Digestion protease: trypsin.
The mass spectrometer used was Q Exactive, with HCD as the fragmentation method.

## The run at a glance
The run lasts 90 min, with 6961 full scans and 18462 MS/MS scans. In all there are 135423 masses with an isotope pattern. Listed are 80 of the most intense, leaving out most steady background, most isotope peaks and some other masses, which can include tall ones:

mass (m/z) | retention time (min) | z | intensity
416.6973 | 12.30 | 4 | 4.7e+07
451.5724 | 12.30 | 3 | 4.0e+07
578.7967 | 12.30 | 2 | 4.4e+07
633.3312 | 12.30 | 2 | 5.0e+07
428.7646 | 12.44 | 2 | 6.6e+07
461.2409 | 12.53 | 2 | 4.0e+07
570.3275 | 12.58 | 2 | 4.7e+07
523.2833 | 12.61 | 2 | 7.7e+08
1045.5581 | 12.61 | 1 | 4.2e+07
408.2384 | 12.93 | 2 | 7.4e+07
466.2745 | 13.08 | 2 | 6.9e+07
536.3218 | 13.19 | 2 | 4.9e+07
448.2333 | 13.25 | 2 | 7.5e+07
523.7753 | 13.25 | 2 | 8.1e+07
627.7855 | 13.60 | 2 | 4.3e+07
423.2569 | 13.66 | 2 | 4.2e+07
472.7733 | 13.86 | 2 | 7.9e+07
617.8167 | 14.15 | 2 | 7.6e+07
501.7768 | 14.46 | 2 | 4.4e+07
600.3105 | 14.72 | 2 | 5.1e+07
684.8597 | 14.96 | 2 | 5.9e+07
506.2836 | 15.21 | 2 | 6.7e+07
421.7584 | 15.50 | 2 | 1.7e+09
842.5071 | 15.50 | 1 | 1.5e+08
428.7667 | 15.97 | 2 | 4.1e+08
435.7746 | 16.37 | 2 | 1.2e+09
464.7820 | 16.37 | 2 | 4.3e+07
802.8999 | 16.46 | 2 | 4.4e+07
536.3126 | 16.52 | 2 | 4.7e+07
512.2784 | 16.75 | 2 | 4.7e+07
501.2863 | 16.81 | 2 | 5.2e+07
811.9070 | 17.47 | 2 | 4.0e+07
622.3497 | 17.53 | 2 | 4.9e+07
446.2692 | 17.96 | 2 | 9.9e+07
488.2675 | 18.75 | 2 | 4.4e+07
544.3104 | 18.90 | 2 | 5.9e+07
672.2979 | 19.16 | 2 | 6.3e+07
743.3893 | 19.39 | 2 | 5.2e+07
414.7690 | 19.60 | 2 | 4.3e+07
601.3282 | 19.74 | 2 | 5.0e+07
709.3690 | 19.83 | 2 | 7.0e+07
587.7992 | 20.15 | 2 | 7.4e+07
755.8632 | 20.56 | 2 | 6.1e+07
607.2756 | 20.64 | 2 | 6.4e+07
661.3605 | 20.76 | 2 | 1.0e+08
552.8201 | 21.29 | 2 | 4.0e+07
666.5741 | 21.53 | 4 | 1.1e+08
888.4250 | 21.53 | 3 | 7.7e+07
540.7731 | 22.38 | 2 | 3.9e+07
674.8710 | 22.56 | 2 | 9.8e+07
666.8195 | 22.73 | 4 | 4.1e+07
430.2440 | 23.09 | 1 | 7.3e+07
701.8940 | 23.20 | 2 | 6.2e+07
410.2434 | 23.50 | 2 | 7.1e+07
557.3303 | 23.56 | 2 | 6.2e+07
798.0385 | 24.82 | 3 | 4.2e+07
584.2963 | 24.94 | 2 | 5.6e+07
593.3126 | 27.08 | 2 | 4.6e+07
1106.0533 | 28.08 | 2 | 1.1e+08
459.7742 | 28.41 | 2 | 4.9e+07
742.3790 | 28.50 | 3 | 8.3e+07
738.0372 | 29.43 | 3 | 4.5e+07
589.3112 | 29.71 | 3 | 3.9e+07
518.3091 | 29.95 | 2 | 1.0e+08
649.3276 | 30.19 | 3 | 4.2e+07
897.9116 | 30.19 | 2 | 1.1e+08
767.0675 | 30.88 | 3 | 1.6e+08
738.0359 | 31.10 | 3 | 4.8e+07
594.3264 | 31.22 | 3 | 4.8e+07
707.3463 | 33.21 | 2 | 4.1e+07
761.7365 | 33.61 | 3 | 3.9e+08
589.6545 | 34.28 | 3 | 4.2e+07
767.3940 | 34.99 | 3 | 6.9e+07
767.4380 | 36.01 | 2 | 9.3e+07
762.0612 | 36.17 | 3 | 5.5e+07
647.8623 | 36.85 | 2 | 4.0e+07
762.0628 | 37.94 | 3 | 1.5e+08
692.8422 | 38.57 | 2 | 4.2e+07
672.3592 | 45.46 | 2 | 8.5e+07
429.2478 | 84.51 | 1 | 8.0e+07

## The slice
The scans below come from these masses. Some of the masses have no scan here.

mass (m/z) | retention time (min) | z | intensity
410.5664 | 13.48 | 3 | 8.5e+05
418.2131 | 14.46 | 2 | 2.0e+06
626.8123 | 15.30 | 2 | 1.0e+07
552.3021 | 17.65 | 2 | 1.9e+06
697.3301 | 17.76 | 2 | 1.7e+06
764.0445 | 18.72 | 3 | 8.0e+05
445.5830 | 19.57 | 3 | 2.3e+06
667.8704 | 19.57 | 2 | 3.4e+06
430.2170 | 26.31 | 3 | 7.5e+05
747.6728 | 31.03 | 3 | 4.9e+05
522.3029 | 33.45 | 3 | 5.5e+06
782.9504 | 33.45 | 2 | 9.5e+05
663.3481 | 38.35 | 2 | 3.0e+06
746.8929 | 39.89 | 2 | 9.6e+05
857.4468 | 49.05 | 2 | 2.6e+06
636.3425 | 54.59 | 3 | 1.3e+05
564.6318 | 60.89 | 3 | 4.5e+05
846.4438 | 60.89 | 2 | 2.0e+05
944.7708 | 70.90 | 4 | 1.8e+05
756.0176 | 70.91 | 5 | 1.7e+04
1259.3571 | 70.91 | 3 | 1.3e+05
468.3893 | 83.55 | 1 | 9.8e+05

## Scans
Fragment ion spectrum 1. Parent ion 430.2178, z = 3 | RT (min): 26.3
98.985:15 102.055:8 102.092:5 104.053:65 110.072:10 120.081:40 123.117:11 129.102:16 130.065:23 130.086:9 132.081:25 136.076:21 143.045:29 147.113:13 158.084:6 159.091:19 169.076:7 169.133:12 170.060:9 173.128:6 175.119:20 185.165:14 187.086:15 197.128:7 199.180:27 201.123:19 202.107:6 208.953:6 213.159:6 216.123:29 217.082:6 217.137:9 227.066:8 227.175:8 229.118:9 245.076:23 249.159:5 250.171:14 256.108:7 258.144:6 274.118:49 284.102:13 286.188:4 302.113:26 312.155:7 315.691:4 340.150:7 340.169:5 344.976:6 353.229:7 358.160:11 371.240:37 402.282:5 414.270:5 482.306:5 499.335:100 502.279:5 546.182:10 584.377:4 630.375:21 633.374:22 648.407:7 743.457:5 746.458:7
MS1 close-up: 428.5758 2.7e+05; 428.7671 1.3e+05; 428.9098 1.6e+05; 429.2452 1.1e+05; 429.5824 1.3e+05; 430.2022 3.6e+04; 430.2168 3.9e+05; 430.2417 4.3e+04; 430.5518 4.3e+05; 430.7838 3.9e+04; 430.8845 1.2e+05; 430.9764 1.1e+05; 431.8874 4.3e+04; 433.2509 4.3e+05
Ion assignments: 102.055 (immonium E), 104.053 (immonium M), 129.102 (y1-H2O), 130.086 (y1-NH3), 147.113 (y1), 159.091 (immonium W), 250.171 (y4²⁺), 274.118 (a2), 284.102 (b2-H2O), 286.188 (y2-NH3), 302.113 (b2), 315.691 (y5²⁺), 340.150 (int(EDI-H2O)), 353.229 (int(PVR)), 358.160 (int(EDI)), 402.282 (y3), 482.306 (y4-NH3), 499.335 (y4), 546.182 (b4), 630.375 (y5), 743.457 (y6)
Ranked matches:
  DWEDIMPVRK (toss-up)
  DWEDLMPVRK (toss-up)

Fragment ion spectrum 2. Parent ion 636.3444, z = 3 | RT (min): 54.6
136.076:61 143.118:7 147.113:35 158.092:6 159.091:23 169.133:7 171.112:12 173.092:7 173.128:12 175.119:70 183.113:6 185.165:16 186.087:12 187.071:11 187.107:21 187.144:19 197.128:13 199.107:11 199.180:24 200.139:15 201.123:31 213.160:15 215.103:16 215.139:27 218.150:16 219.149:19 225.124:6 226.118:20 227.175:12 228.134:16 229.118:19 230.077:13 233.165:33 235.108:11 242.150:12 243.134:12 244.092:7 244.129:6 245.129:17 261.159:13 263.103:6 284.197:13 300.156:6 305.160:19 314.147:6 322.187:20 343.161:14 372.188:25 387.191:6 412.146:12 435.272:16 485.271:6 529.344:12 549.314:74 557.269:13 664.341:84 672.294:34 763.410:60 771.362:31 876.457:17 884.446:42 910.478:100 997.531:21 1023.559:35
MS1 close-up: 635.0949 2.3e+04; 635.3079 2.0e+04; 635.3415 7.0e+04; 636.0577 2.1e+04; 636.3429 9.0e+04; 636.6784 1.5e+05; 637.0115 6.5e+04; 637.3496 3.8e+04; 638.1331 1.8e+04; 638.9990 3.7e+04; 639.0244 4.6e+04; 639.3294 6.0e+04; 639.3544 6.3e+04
Ion assignments: 158.092 (y1-NH3), 175.119 (y1), 185.165 (int(VL-CO)), 186.087 (int(QG)), 187.107 (int(DV-CO)), 199.180 (int(LL-CO)), 200.139 (int(NI-CO)), 213.160 (int(VL)), 215.103 (int(DV)), 226.118 (b2-H2O), 227.175 (int(LL)), 228.134 (int(NI)), 230.077 (int(DN)), 233.165 (int(LF-CO)), 244.092 (int(QD)), 244.129 (b2), 261.159 (int(LF)), 305.160 (y2-NH3), 314.147 (int(QGQ)), 322.187 (y2), 343.161 (int(QDV)), 372.188 (b3), 435.272 (y3), 549.314 (y4), 557.269 (b5), 664.341 (y5), 672.294 (b6), 763.410 (y6), 771.362 (b7), 884.446 (b8), 910.478 (y7), 997.531 (b9), 1023.559 (y8)
Ranked matches:
  DKQGQDVLLFVDNIFR (very likely)

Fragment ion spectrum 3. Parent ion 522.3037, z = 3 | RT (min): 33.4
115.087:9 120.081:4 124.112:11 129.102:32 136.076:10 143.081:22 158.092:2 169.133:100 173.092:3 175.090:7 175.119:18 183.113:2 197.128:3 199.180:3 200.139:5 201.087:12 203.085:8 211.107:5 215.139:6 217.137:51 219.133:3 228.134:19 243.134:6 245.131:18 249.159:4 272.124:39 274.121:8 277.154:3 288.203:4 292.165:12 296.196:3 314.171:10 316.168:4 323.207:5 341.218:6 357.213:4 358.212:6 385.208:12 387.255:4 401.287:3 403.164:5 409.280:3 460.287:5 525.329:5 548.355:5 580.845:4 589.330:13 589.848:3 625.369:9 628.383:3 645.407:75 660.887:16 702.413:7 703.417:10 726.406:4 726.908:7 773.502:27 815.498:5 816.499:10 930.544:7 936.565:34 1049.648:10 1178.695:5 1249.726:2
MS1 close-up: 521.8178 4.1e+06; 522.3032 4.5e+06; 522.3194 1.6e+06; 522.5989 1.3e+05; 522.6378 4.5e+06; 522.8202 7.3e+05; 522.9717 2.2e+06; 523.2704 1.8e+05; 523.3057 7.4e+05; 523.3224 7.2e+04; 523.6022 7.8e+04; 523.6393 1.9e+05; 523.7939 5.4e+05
Ion assignments: 115.087 (int(AA-CO)), 120.081 (immonium F), 136.076 (immonium Y), 143.081 (int(AA)), 158.092 (y1-NH3), 173.092 (int(AE-CO)), 175.090 (int(MA-CO)), 175.119 (y1), 201.087 (int(AE)), 203.085 (int(MA)), 215.139 (int(EL-CO)), 217.137 (a2), 243.134 (int(EL)), 245.131 (b2), 249.159 (int(LY-CO)), 272.124 (int(AAE)), 274.121 (int(MAA)), 277.154 (int(LY)), 288.203 (y2), 292.165 (int(YK)), 314.171 (int(AEL)), 316.168 (b3), 323.207 (y5²⁺), 358.212 (int(PFI)), 385.208 (int(AAEL)), 387.255 (y6²⁺), 401.287 (y3), 403.164 (int(MAAE)), 525.329 (y8²⁺), 548.355 (y4), 580.845 (y9-H2O²⁺), 589.848 (y9²⁺), 625.369 (y10²⁺), 628.383 (y5-NH3), 645.407 (y5), 660.887 (y11²⁺), 726.406 (y12²⁺), 726.908 (y12²⁺ M+1), 773.502 (y6), 936.565 (y7), 1049.648 (y8), 1178.695 (y9), 1249.726 (y10)
Ranked matches:
  LMAAELYKPFIIR (near certain)

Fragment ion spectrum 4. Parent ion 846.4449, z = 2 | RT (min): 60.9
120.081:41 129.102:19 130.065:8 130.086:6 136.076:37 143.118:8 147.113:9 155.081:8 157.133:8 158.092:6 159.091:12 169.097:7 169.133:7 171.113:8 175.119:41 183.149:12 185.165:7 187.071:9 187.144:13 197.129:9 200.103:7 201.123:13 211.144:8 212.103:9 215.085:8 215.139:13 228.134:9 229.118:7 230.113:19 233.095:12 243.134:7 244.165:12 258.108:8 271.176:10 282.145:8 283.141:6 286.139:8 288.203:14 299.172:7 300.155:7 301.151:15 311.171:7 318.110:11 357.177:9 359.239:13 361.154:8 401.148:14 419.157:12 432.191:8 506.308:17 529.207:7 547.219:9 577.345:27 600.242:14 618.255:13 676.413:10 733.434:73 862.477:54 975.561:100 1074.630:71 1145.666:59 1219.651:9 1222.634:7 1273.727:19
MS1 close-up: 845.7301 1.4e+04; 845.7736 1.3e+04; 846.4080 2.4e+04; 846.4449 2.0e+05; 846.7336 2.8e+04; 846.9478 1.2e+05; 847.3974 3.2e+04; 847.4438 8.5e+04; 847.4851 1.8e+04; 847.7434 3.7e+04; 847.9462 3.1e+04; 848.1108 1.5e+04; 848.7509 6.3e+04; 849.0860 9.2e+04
Ion assignments: 120.081 (immonium F), 143.118 (int(AV-CO)), 158.092 (y1-NH3), 171.113 (int(AV)), 175.119 (y1), 187.071 (b2), 200.103 (int(QA)), 212.103 (int(TQ-H2O)), 215.085 (int(MT-H2O)), 215.139 (int(LE-CO)), 228.134 (int(GVA)), 230.113 (int(TQ)), 233.095 (int(MT)), 243.134 (int(LE)), 271.176 (y2-NH3), 282.145 (int(LEG-H2O)), 283.141 (int(TQA-H2O)), 286.139 (int(EGV)), 288.203 (y2), 299.172 (int(QAV)), 300.155 (int(LEG)), 301.151 (int(TQA)), 318.110 (b3), 357.177 (int(EGVA)), 359.239 (y3), 361.154 (int(MTQ)), 401.148 (b4-H2O), 419.157 (b4), 432.191 (int(MTQA)), 506.308 (y4), 529.207 (b5-H2O), 547.219 (b5), 577.345 (y5), 600.242 (b6-H2O), 618.255 (b6), 676.413 (y6), 733.434 (y7), 862.477 (y8), 975.561 (y9), 1074.630 (y10), 1145.666 (y11), 1273.727 (y12)
Ranked matches:
  ADMTQAVLEGVAFALR (near certain)

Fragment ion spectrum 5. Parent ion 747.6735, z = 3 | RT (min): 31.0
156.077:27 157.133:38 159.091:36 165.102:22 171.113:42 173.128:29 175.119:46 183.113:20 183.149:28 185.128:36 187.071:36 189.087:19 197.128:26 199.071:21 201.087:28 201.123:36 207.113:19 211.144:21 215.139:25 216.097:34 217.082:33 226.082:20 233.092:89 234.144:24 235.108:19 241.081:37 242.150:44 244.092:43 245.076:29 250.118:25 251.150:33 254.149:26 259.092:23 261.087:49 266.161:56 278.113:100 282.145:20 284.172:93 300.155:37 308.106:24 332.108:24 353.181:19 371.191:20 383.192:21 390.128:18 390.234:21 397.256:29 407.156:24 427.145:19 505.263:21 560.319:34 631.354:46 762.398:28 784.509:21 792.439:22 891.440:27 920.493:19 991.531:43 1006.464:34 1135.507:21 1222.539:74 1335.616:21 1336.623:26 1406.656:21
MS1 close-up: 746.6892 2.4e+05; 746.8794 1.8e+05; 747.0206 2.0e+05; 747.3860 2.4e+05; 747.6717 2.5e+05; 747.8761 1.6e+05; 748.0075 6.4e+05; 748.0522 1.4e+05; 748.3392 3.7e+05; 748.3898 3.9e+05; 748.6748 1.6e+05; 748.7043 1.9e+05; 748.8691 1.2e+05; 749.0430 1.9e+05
Ion assignments: 242.150 (int(GLA)), 250.118 (a2), 261.087 (b2-NH3), 266.161 (y2-H2O), 278.113 (b2), 282.145 (int(EGL-H2O)), 284.172 (y2), 300.155 (int(EGL)), 332.108 (int(SED)), 371.191 (int(EGLA)), 390.128 (b3-NH3), 397.256 (y3), 407.156 (b3), 560.319 (y4), 631.354 (y5), 762.398 (y6), 891.440 (y7), 1006.464 (y8), 1135.507 (y9), 1222.539 (y10), 1335.616 (y11), 1336.623 (y11 M+1), 1406.656 (y12)
Ranked matches:
  YNEEEGLALSEDEMAYLHK (near certain)

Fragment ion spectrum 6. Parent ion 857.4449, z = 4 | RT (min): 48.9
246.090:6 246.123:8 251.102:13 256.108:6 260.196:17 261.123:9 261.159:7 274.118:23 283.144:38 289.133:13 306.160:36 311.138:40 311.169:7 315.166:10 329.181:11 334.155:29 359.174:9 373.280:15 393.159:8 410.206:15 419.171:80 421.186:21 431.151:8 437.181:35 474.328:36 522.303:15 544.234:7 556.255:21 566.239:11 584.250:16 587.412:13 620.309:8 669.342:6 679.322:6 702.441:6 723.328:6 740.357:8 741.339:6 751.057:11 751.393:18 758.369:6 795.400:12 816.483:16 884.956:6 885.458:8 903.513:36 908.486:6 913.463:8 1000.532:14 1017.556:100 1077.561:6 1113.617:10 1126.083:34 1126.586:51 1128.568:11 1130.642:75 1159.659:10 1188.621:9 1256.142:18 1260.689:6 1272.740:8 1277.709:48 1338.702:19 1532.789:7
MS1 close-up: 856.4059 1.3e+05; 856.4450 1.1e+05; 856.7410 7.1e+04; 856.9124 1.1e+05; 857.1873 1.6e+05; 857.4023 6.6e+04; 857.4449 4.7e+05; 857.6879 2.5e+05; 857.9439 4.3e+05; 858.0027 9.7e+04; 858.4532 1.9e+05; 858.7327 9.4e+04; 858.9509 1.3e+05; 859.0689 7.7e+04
Ion assignments: 283.144 (a2), 311.138 (b2), 359.174 (int(LNM)), 393.159 (int(NMF)), 410.206 (b3), 522.303 (y4), 620.309 (b5-NH3), 751.057 (y22³⁺), 751.393 (y22³⁺ M+1), 795.400 (y7), 884.956 (y16²⁺), 885.458 (y16²⁺ M+1), 908.486 (y8), 1077.561 (y21²⁺), 1126.083 (y22²⁺), 1126.586 (y22²⁺ M+1), 1128.568 (y10), 1256.142 (y24²⁺), 1338.702 (y12), 1532.789 (y14)
Ranked matches:
  FYVLNMFPYPSGAGLHVGHPLGYIASDIYAR with an M+1 precursor (likely)
  FYVLN[+0.9840]MFPYPSGAGLHVGHPLGYIASDIYAR (long shot)

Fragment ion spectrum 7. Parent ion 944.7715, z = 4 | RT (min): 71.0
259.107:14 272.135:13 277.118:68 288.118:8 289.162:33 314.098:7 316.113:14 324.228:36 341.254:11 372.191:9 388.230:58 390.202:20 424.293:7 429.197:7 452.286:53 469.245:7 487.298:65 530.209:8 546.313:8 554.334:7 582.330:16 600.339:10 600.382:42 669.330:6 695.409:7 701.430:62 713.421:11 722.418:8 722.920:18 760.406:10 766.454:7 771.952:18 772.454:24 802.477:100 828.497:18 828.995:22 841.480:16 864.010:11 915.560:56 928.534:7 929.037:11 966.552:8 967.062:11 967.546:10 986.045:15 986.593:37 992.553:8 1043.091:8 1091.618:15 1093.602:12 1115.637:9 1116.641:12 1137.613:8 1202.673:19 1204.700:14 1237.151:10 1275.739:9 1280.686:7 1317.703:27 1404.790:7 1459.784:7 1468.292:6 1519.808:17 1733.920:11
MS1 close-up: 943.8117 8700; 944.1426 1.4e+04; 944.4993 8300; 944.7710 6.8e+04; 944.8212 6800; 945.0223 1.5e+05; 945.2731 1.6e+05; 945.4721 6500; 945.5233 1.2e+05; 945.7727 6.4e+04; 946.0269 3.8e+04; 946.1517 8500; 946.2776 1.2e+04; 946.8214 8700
Ion assignments: 259.107 (b2-H2O), 272.135 (y2-NH3), 277.118 (b2), 288.118 (int(AES)), 289.162 (y2), 316.113 (int(AED)), 324.228 (int(LPI)), 372.191 (b3-H2O), 388.230 (y3), 390.202 (b3), 429.197 (int(IAED)), 452.286 (int(PILQ)), 469.245 (b4-H2O), 487.298 (y4), 582.330 (b5-H2O), 600.339 (b5), 600.382 (y5), 695.409 (b6-H2O), 701.430 (y6), 713.421 (b6), 802.477 (y7), 841.480 (b7), 915.560 (y8), 966.552 (b18²⁺), 967.062 (b18²⁺ M+1), 986.593 (y9), 992.553 (b9-NH3), 1115.637 (y10), 1116.641 (y10 M+1), 1202.673 (y11), 1317.703 (y12), 1459.784 (y28-NH3²⁺), 1468.292 (y28²⁺)
Ranked matches:
  EFLPILQPAAESGRPLLVIAEDVDSEALTTLVVNR (near certain)

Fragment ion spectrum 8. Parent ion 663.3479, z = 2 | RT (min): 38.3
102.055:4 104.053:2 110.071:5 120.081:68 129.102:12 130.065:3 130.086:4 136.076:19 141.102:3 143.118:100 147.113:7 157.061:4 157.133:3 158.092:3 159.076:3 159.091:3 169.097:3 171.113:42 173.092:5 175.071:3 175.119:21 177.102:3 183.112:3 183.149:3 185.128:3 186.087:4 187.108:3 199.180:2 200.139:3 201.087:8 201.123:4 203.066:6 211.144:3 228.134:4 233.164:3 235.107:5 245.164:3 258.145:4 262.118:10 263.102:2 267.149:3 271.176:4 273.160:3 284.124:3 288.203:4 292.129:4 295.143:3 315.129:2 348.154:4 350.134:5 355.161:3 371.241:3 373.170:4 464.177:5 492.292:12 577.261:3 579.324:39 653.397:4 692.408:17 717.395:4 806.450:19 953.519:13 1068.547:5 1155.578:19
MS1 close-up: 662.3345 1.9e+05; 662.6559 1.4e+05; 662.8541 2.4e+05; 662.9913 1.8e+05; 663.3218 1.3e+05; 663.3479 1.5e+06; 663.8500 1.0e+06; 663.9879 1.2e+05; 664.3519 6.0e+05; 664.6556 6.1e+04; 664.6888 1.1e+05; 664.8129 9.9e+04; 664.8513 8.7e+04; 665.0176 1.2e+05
Ion assignments: 120.081 (immonium F), 143.118 (a2), 158.092 (y1-NH3), 169.097 (int(VS-H2O)), 171.113 (b2), 175.071 (int(SD-CO)), 175.119 (y1), 183.112 (int(IS-H2O)), 187.108 (int(VS)), 200.139 (int(NI-CO)), 201.123 (int(IS)), 203.066 (int(SD)), 228.134 (int(NI)), 235.107 (int(DF-CO)), 258.145 (b3), 262.118 (int(FN)), 263.102 (int(DF)), 271.176 (y2-NH3), 288.203 (y2), 292.129 (int(SGF)), 350.134 (int(SDF)), 355.161 (b4-H2O), 373.170 (b4), 464.177 (int(SDFN)), 492.292 (y4), 579.324 (y5), 692.408 (y6), 806.450 (y7), 953.519 (y8), 1068.547 (y9), 1155.578 (y10)
Ranked matches:
  AVSDFNISGFIR (near certain)

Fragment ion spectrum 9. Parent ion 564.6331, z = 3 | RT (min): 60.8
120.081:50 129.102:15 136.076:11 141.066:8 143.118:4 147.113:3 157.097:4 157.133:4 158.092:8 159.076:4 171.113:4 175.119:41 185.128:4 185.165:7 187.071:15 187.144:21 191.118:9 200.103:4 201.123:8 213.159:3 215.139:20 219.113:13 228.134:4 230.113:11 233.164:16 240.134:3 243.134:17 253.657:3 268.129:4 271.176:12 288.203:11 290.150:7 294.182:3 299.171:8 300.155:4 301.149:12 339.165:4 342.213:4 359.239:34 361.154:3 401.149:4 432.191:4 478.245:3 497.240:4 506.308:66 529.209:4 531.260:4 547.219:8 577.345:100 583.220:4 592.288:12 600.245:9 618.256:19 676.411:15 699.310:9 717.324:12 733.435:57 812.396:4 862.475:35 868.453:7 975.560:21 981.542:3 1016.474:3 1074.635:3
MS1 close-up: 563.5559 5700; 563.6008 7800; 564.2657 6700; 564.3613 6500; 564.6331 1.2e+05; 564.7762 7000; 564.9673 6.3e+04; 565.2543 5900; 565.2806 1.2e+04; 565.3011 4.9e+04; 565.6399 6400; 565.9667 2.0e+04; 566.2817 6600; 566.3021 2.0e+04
The same neutral mass as scan 4, in a different charge state and at about the same time. Recurring here: scan 4's y3, y4, y5, y6, y7, y8, y9 and y10.
Ion assignments: 120.081 (immonium F), 129.102 (int(GV-CO)), 143.118 (int(AV-CO)), 157.097 (int(GV)), 157.133 (int(AL-CO)), 158.092 (y1-NH3), 159.076 (a2), 171.113 (int(AV)), 175.119 (y1), 185.128 (int(AL)), 185.165 (int(VL-CO)), 187.071 (b2), 191.118 (int(AF-CO)), 200.103 (int(QA)), 213.159 (int(VL)), 215.139 (int(LE-CO)), 219.113 (int(AF)), 228.134 (int(GVA)), 230.113 (int(TQ)), 243.134 (int(LE)), 253.657 (y4²⁺), 271.176 (y2-NH3), 288.203 (y2), 290.150 (int(AFA)), 299.171 (int(QAV)), 300.155 (int(LEG)), 301.149 (int(TQA)), 342.213 (y3-NH3), 359.239 (y3), 361.154 (int(MTQ)), 401.149 (b4-H2O), 432.191 (int(MTQA)), 506.308 (y4), 529.209 (b5-H2O), 547.219 (b5), 577.345 (y5), 600.245 (b6-H2O), 618.256 (b6), 676.411 (y6), 699.310 (b7-H2O), 717.324 (b7), 733.435 (y7), 812.396 (b8-H2O), 862.475 (y8), 975.560 (y9), 1016.474 (b10), 1074.635 (y10)
Ranked matches:
  ADMTQAVLEGVAFALR (near certain)

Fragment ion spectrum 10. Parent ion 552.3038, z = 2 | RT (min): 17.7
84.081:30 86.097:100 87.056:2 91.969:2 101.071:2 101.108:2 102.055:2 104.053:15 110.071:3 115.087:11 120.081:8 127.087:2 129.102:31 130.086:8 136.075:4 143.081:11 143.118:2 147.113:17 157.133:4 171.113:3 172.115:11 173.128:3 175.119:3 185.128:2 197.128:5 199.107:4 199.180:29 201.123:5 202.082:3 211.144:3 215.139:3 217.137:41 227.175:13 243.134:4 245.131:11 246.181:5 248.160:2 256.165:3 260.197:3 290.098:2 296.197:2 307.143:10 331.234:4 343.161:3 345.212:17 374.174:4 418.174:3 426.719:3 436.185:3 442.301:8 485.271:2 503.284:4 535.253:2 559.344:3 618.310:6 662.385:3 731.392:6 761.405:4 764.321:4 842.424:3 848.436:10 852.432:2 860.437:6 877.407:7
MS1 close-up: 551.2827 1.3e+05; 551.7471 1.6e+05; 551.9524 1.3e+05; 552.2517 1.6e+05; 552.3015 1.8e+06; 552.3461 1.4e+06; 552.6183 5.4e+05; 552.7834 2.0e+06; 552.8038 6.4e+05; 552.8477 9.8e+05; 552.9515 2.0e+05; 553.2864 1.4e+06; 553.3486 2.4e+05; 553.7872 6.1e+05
Ion assignments: 84.081 (immonium K-NH3), 86.097 (immonium L/I), 101.108 (immonium K), 102.055 (immonium E), 115.087 (a2), 129.102 (y1-H2O), 130.086 (y1-NH3), 143.081 (b2), 147.113 (y1), 256.165 (b3), 260.197 (y2), 290.098 (int(SSD)), 331.234 (y3), 559.344 (y5), 761.405 (y7), 848.436 (y8)
Ranked matches:
  AALSSDVEALK (near certain)

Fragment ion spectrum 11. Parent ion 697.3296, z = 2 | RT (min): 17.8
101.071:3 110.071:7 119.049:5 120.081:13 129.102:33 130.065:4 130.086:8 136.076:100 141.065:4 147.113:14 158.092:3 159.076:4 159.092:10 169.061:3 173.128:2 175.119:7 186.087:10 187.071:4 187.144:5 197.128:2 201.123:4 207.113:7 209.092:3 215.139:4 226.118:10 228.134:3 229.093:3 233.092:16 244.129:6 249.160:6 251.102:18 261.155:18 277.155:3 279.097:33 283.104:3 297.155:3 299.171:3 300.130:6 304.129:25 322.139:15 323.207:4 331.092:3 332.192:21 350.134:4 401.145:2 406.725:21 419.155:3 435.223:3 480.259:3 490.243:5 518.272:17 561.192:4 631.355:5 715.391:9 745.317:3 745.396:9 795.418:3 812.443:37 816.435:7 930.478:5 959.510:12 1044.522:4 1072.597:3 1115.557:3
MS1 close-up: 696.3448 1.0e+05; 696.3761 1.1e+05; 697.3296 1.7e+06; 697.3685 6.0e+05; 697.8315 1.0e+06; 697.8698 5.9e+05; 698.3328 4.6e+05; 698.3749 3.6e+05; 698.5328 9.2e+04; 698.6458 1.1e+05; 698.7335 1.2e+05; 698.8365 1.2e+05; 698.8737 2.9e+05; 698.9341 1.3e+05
Ion assignments: 129.102 (y1-H2O), 130.086 (y1-NH3), 136.076 (immonium Y), 147.113 (y1), 158.092 (int(AN-CO)), 159.076 (int(DA-CO)), 159.092 (immonium W), 186.087 (int(AN)), 187.071 (int(DA)), 228.134 (int(NL)), 229.093 (int(NN)), 244.129 (y2-NH3), 251.102 (a2), 261.155 (y2), 279.097 (b2), 299.171 (int(ANL)), 300.130 (int(ANN)), 322.139 (a3), 332.192 (y3), 350.134 (b3), 518.272 (y4), 561.192 (b5-NH3), 631.355 (y5), 745.396 (y6), 816.435 (y7), 930.478 (y8), 1044.522 (y9), 1115.557 (y10)
Ranked matches:
  YDANNANLWANK (near certain)

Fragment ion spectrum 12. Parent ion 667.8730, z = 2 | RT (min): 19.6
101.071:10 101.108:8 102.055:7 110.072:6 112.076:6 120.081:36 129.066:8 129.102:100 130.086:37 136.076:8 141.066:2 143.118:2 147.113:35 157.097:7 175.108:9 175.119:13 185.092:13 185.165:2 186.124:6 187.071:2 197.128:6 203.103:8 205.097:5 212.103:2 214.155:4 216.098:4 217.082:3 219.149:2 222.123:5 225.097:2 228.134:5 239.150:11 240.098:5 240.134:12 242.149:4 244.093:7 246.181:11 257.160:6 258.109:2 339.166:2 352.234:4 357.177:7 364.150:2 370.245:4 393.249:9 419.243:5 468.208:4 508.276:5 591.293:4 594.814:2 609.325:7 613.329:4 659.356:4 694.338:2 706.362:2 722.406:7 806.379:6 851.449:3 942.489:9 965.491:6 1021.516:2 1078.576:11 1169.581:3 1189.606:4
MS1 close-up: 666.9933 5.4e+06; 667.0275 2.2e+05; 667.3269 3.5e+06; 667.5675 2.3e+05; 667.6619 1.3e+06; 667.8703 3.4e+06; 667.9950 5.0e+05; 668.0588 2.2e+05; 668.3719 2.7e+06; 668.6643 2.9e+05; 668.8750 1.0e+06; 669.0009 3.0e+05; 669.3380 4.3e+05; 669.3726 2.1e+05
Ion assignments: 101.071 (immonium Q), 101.108 (a1), 102.055 (immonium E), 120.081 (immonium F), 129.102 (y1-H2O), 130.086 (y1-NH3), 147.113 (y1), 214.155 (int(QL-CO)), 216.098 (int(NE-CO)), 217.082 (int(TD)), 228.134 (int(LN)), 239.150 (b2-H2O), 240.134 (b2-NH3), 242.149 (int(QL)), 244.093 (int(NE)), 246.181 (y2), 257.160 (b2), 339.166 (int(LNE-H2O)), 352.234 (b3-H2O), 357.177 (int(LNE)), 364.150 (int(TDF)), 370.245 (b3), 393.249 (y3), 508.276 (y4), 594.814 (b10²⁺), 609.325 (y5), 613.329 (b5), 659.356 (precursor-NH3²⁺), 722.406 (y6), 851.449 (y7), 942.489 (b8), 965.491 (y8), 1078.576 (y9), 1189.606 (y10-NH3)
Ranked matches:
  KQLNELTDFVK (near certain)

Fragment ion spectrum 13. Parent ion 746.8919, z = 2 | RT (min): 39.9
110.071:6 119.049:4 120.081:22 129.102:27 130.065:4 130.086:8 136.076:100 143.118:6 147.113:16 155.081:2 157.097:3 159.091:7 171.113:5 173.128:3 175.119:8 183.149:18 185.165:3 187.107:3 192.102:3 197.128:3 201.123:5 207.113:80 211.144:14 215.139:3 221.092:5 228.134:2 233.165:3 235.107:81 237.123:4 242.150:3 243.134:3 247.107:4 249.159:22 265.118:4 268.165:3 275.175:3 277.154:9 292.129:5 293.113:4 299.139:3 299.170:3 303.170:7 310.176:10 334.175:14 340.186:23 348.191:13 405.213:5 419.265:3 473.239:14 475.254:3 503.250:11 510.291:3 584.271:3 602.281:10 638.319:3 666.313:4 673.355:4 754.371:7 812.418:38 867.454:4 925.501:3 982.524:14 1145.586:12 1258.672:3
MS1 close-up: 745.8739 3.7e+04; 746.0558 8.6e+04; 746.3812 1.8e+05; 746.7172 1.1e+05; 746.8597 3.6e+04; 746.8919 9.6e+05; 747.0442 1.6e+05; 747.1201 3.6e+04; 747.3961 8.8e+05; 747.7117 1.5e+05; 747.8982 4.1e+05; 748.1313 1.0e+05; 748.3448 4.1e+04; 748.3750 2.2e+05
Ion assignments: none
Ranked matches: none found

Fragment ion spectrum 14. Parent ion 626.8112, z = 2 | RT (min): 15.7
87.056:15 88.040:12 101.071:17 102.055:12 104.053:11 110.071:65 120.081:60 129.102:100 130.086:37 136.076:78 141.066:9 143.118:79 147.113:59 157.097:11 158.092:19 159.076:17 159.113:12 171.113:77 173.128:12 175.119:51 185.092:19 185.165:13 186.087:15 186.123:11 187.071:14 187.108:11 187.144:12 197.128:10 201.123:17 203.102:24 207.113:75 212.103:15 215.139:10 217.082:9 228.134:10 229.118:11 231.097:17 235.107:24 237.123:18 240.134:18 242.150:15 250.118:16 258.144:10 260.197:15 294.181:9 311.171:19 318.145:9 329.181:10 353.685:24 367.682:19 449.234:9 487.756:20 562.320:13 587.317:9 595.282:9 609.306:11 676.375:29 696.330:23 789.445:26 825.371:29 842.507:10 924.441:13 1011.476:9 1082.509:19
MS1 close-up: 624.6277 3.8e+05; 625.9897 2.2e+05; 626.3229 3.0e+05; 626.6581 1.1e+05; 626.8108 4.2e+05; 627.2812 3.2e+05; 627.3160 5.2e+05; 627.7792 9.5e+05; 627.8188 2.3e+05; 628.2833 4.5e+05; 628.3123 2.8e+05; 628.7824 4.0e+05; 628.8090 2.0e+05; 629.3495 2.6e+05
Ion assignments: 88.040 (immonium D), 102.055 (immonium E), 120.081 (immonium F), 143.118 (a2), 158.092 (y1-NH3), 171.113 (b2), 175.119 (y1), 240.134 (int(VAS-H2O)), 242.150 (b3), 258.144 (int(VAS)), 311.171 (b4-H2O), 329.181 (b4), 595.282 (y5), 696.330 (y6), 825.371 (y7), 924.441 (y8), 1011.476 (y9), 1082.509 (y10)
Ranked matches:
  AVASVETTGFDR (near certain)

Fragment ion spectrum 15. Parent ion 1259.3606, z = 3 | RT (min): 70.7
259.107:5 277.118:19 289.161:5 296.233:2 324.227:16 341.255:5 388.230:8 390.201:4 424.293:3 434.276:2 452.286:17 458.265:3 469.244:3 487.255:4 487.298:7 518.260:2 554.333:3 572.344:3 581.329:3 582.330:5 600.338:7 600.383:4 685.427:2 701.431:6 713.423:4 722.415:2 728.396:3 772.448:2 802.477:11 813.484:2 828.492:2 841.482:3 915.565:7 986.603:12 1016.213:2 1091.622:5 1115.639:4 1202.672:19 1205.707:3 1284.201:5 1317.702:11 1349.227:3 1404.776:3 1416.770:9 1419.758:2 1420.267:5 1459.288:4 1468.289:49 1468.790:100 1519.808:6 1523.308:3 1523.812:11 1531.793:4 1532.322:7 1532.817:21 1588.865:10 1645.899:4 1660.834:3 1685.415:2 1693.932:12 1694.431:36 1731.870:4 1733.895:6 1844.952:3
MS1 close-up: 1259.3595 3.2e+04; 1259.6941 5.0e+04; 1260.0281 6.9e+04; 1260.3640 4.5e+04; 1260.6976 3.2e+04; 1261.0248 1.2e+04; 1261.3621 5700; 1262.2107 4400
Same neutral mass as scan 7, in a different charge state and at about the same time. Shared peaks include that scan's y6, y7, y8, y9, y10, y11, y12 and y28²⁺.
Ion assignments: 259.107 (b2-H2O), 277.118 (b2), 289.161 (y2), 324.227 (int(LPI)), 388.230 (y3), 390.201 (b3), 452.286 (int(PILQ)), 469.244 (b4-H2O), 487.255 (b4), 487.298 (y4), 572.344 (a5), 582.330 (b5-H2O), 600.338 (b5), 600.383 (y5), 685.427 (a6), 701.431 (y6), 713.423 (b6), 802.477 (y7), 813.484 (a7), 841.482 (b7), 915.565 (y8), 986.603 (y9), 1115.639 (y10), 1202.672 (y11), 1284.201 (y24²⁺), 1317.702 (y12), 1416.770 (y13), 1419.758 (y27²⁺), 1420.267 (y27²⁺ M+1), 1459.288 (y28-H2O²⁺), 1468.289 (y28²⁺), 1468.790 (y28²⁺ M+1), 1523.308 (y29-H2O²⁺), 1523.812 (y29-NH3²⁺), 1531.793 (y14), 1532.322 (y29²⁺), 1532.817 (y29²⁺ M+1), 1660.834 (y15), 1685.415 (y32-NH3²⁺), 1693.932 (y32²⁺), 1694.431 (y32²⁺ M+1), 1731.870 (y16), 1844.952 (y17)
Ranked matches:
  EFLPILQPAAESGRPLLVIAEDVDSEALTTLVVNR (near certain)

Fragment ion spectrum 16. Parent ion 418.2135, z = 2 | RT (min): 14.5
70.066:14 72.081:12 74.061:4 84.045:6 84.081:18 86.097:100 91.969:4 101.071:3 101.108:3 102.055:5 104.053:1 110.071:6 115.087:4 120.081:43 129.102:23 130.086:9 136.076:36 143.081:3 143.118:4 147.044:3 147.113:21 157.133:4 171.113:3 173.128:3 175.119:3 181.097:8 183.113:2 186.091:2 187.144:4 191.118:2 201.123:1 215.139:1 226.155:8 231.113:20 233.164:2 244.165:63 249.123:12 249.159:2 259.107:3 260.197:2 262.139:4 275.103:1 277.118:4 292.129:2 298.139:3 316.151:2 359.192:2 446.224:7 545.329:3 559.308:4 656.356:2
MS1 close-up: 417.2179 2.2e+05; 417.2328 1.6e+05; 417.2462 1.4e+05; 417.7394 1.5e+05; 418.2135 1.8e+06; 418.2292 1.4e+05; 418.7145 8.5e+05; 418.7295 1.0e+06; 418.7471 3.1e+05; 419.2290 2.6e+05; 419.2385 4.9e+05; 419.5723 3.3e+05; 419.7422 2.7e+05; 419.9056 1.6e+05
Ion assignments: 70.066 (immonium P), 84.045 (immonium E-H2O), 84.081 (immonium K-NH3), 86.097 (immonium L/I), 101.108 (immonium K), 102.055 (a1), 120.081 (immonium F), 129.102 (y1-H2O), 130.086 (y1-NH3), 147.113 (y1), 173.128 (int(LS-CO)), 183.113 (int(LS-H2O)), 201.123 (int(LS)), 226.155 (y2-H2O), 244.165 (y2), 249.123 (a2), 259.107 (b2-H2O), 277.118 (b2), 298.139 (int(LSD-H2O)), 316.151 (int(LSD)), 359.192 (y3), 446.224 (y4), 559.308 (y5)
Ranked matches:
  EFLSDPK (very likely)

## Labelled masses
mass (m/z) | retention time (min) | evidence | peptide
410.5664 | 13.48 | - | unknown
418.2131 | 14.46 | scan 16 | EFLSDPK
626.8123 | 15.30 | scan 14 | AVASVETTGFDR
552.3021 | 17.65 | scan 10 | AALSSDVEALK
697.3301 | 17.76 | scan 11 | YDANNANLWANK
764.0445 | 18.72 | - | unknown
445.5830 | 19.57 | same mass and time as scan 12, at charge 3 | KQLNELTDFVK
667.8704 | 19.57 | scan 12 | KQLNELTDFVK
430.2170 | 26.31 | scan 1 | DWEDIMPVRK (I or L uncertain)
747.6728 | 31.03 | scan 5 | YNEEEGLALSEDEMAYLHK
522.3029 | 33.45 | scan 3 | LMAAELYKPFIIR
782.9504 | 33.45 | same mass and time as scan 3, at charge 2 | LMAAELYKPFIIR
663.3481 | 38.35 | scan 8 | AVSDFNISGFIR
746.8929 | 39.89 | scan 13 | unknown
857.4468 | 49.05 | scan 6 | FYVLNMFPYPSGAGLHVGHPLGYIASDIYAR with an M+1 precursor (uncertain)
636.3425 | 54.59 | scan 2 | DKQGQDVLLFVDNIFR
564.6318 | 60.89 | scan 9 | ADMTQAVLEGVAFALR
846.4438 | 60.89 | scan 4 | ADMTQAVLEGVAFALR
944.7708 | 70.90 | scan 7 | EFLPILQPAAESGRPLLVIAEDVDSEALTTLVVNR
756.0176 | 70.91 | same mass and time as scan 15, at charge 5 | EFLPILQPAAESGRPLLVIAEDVDSEALTTLVVNR
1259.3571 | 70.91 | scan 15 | EFLPILQPAAESGRPLLVIAEDVDSEALTTLVVNR
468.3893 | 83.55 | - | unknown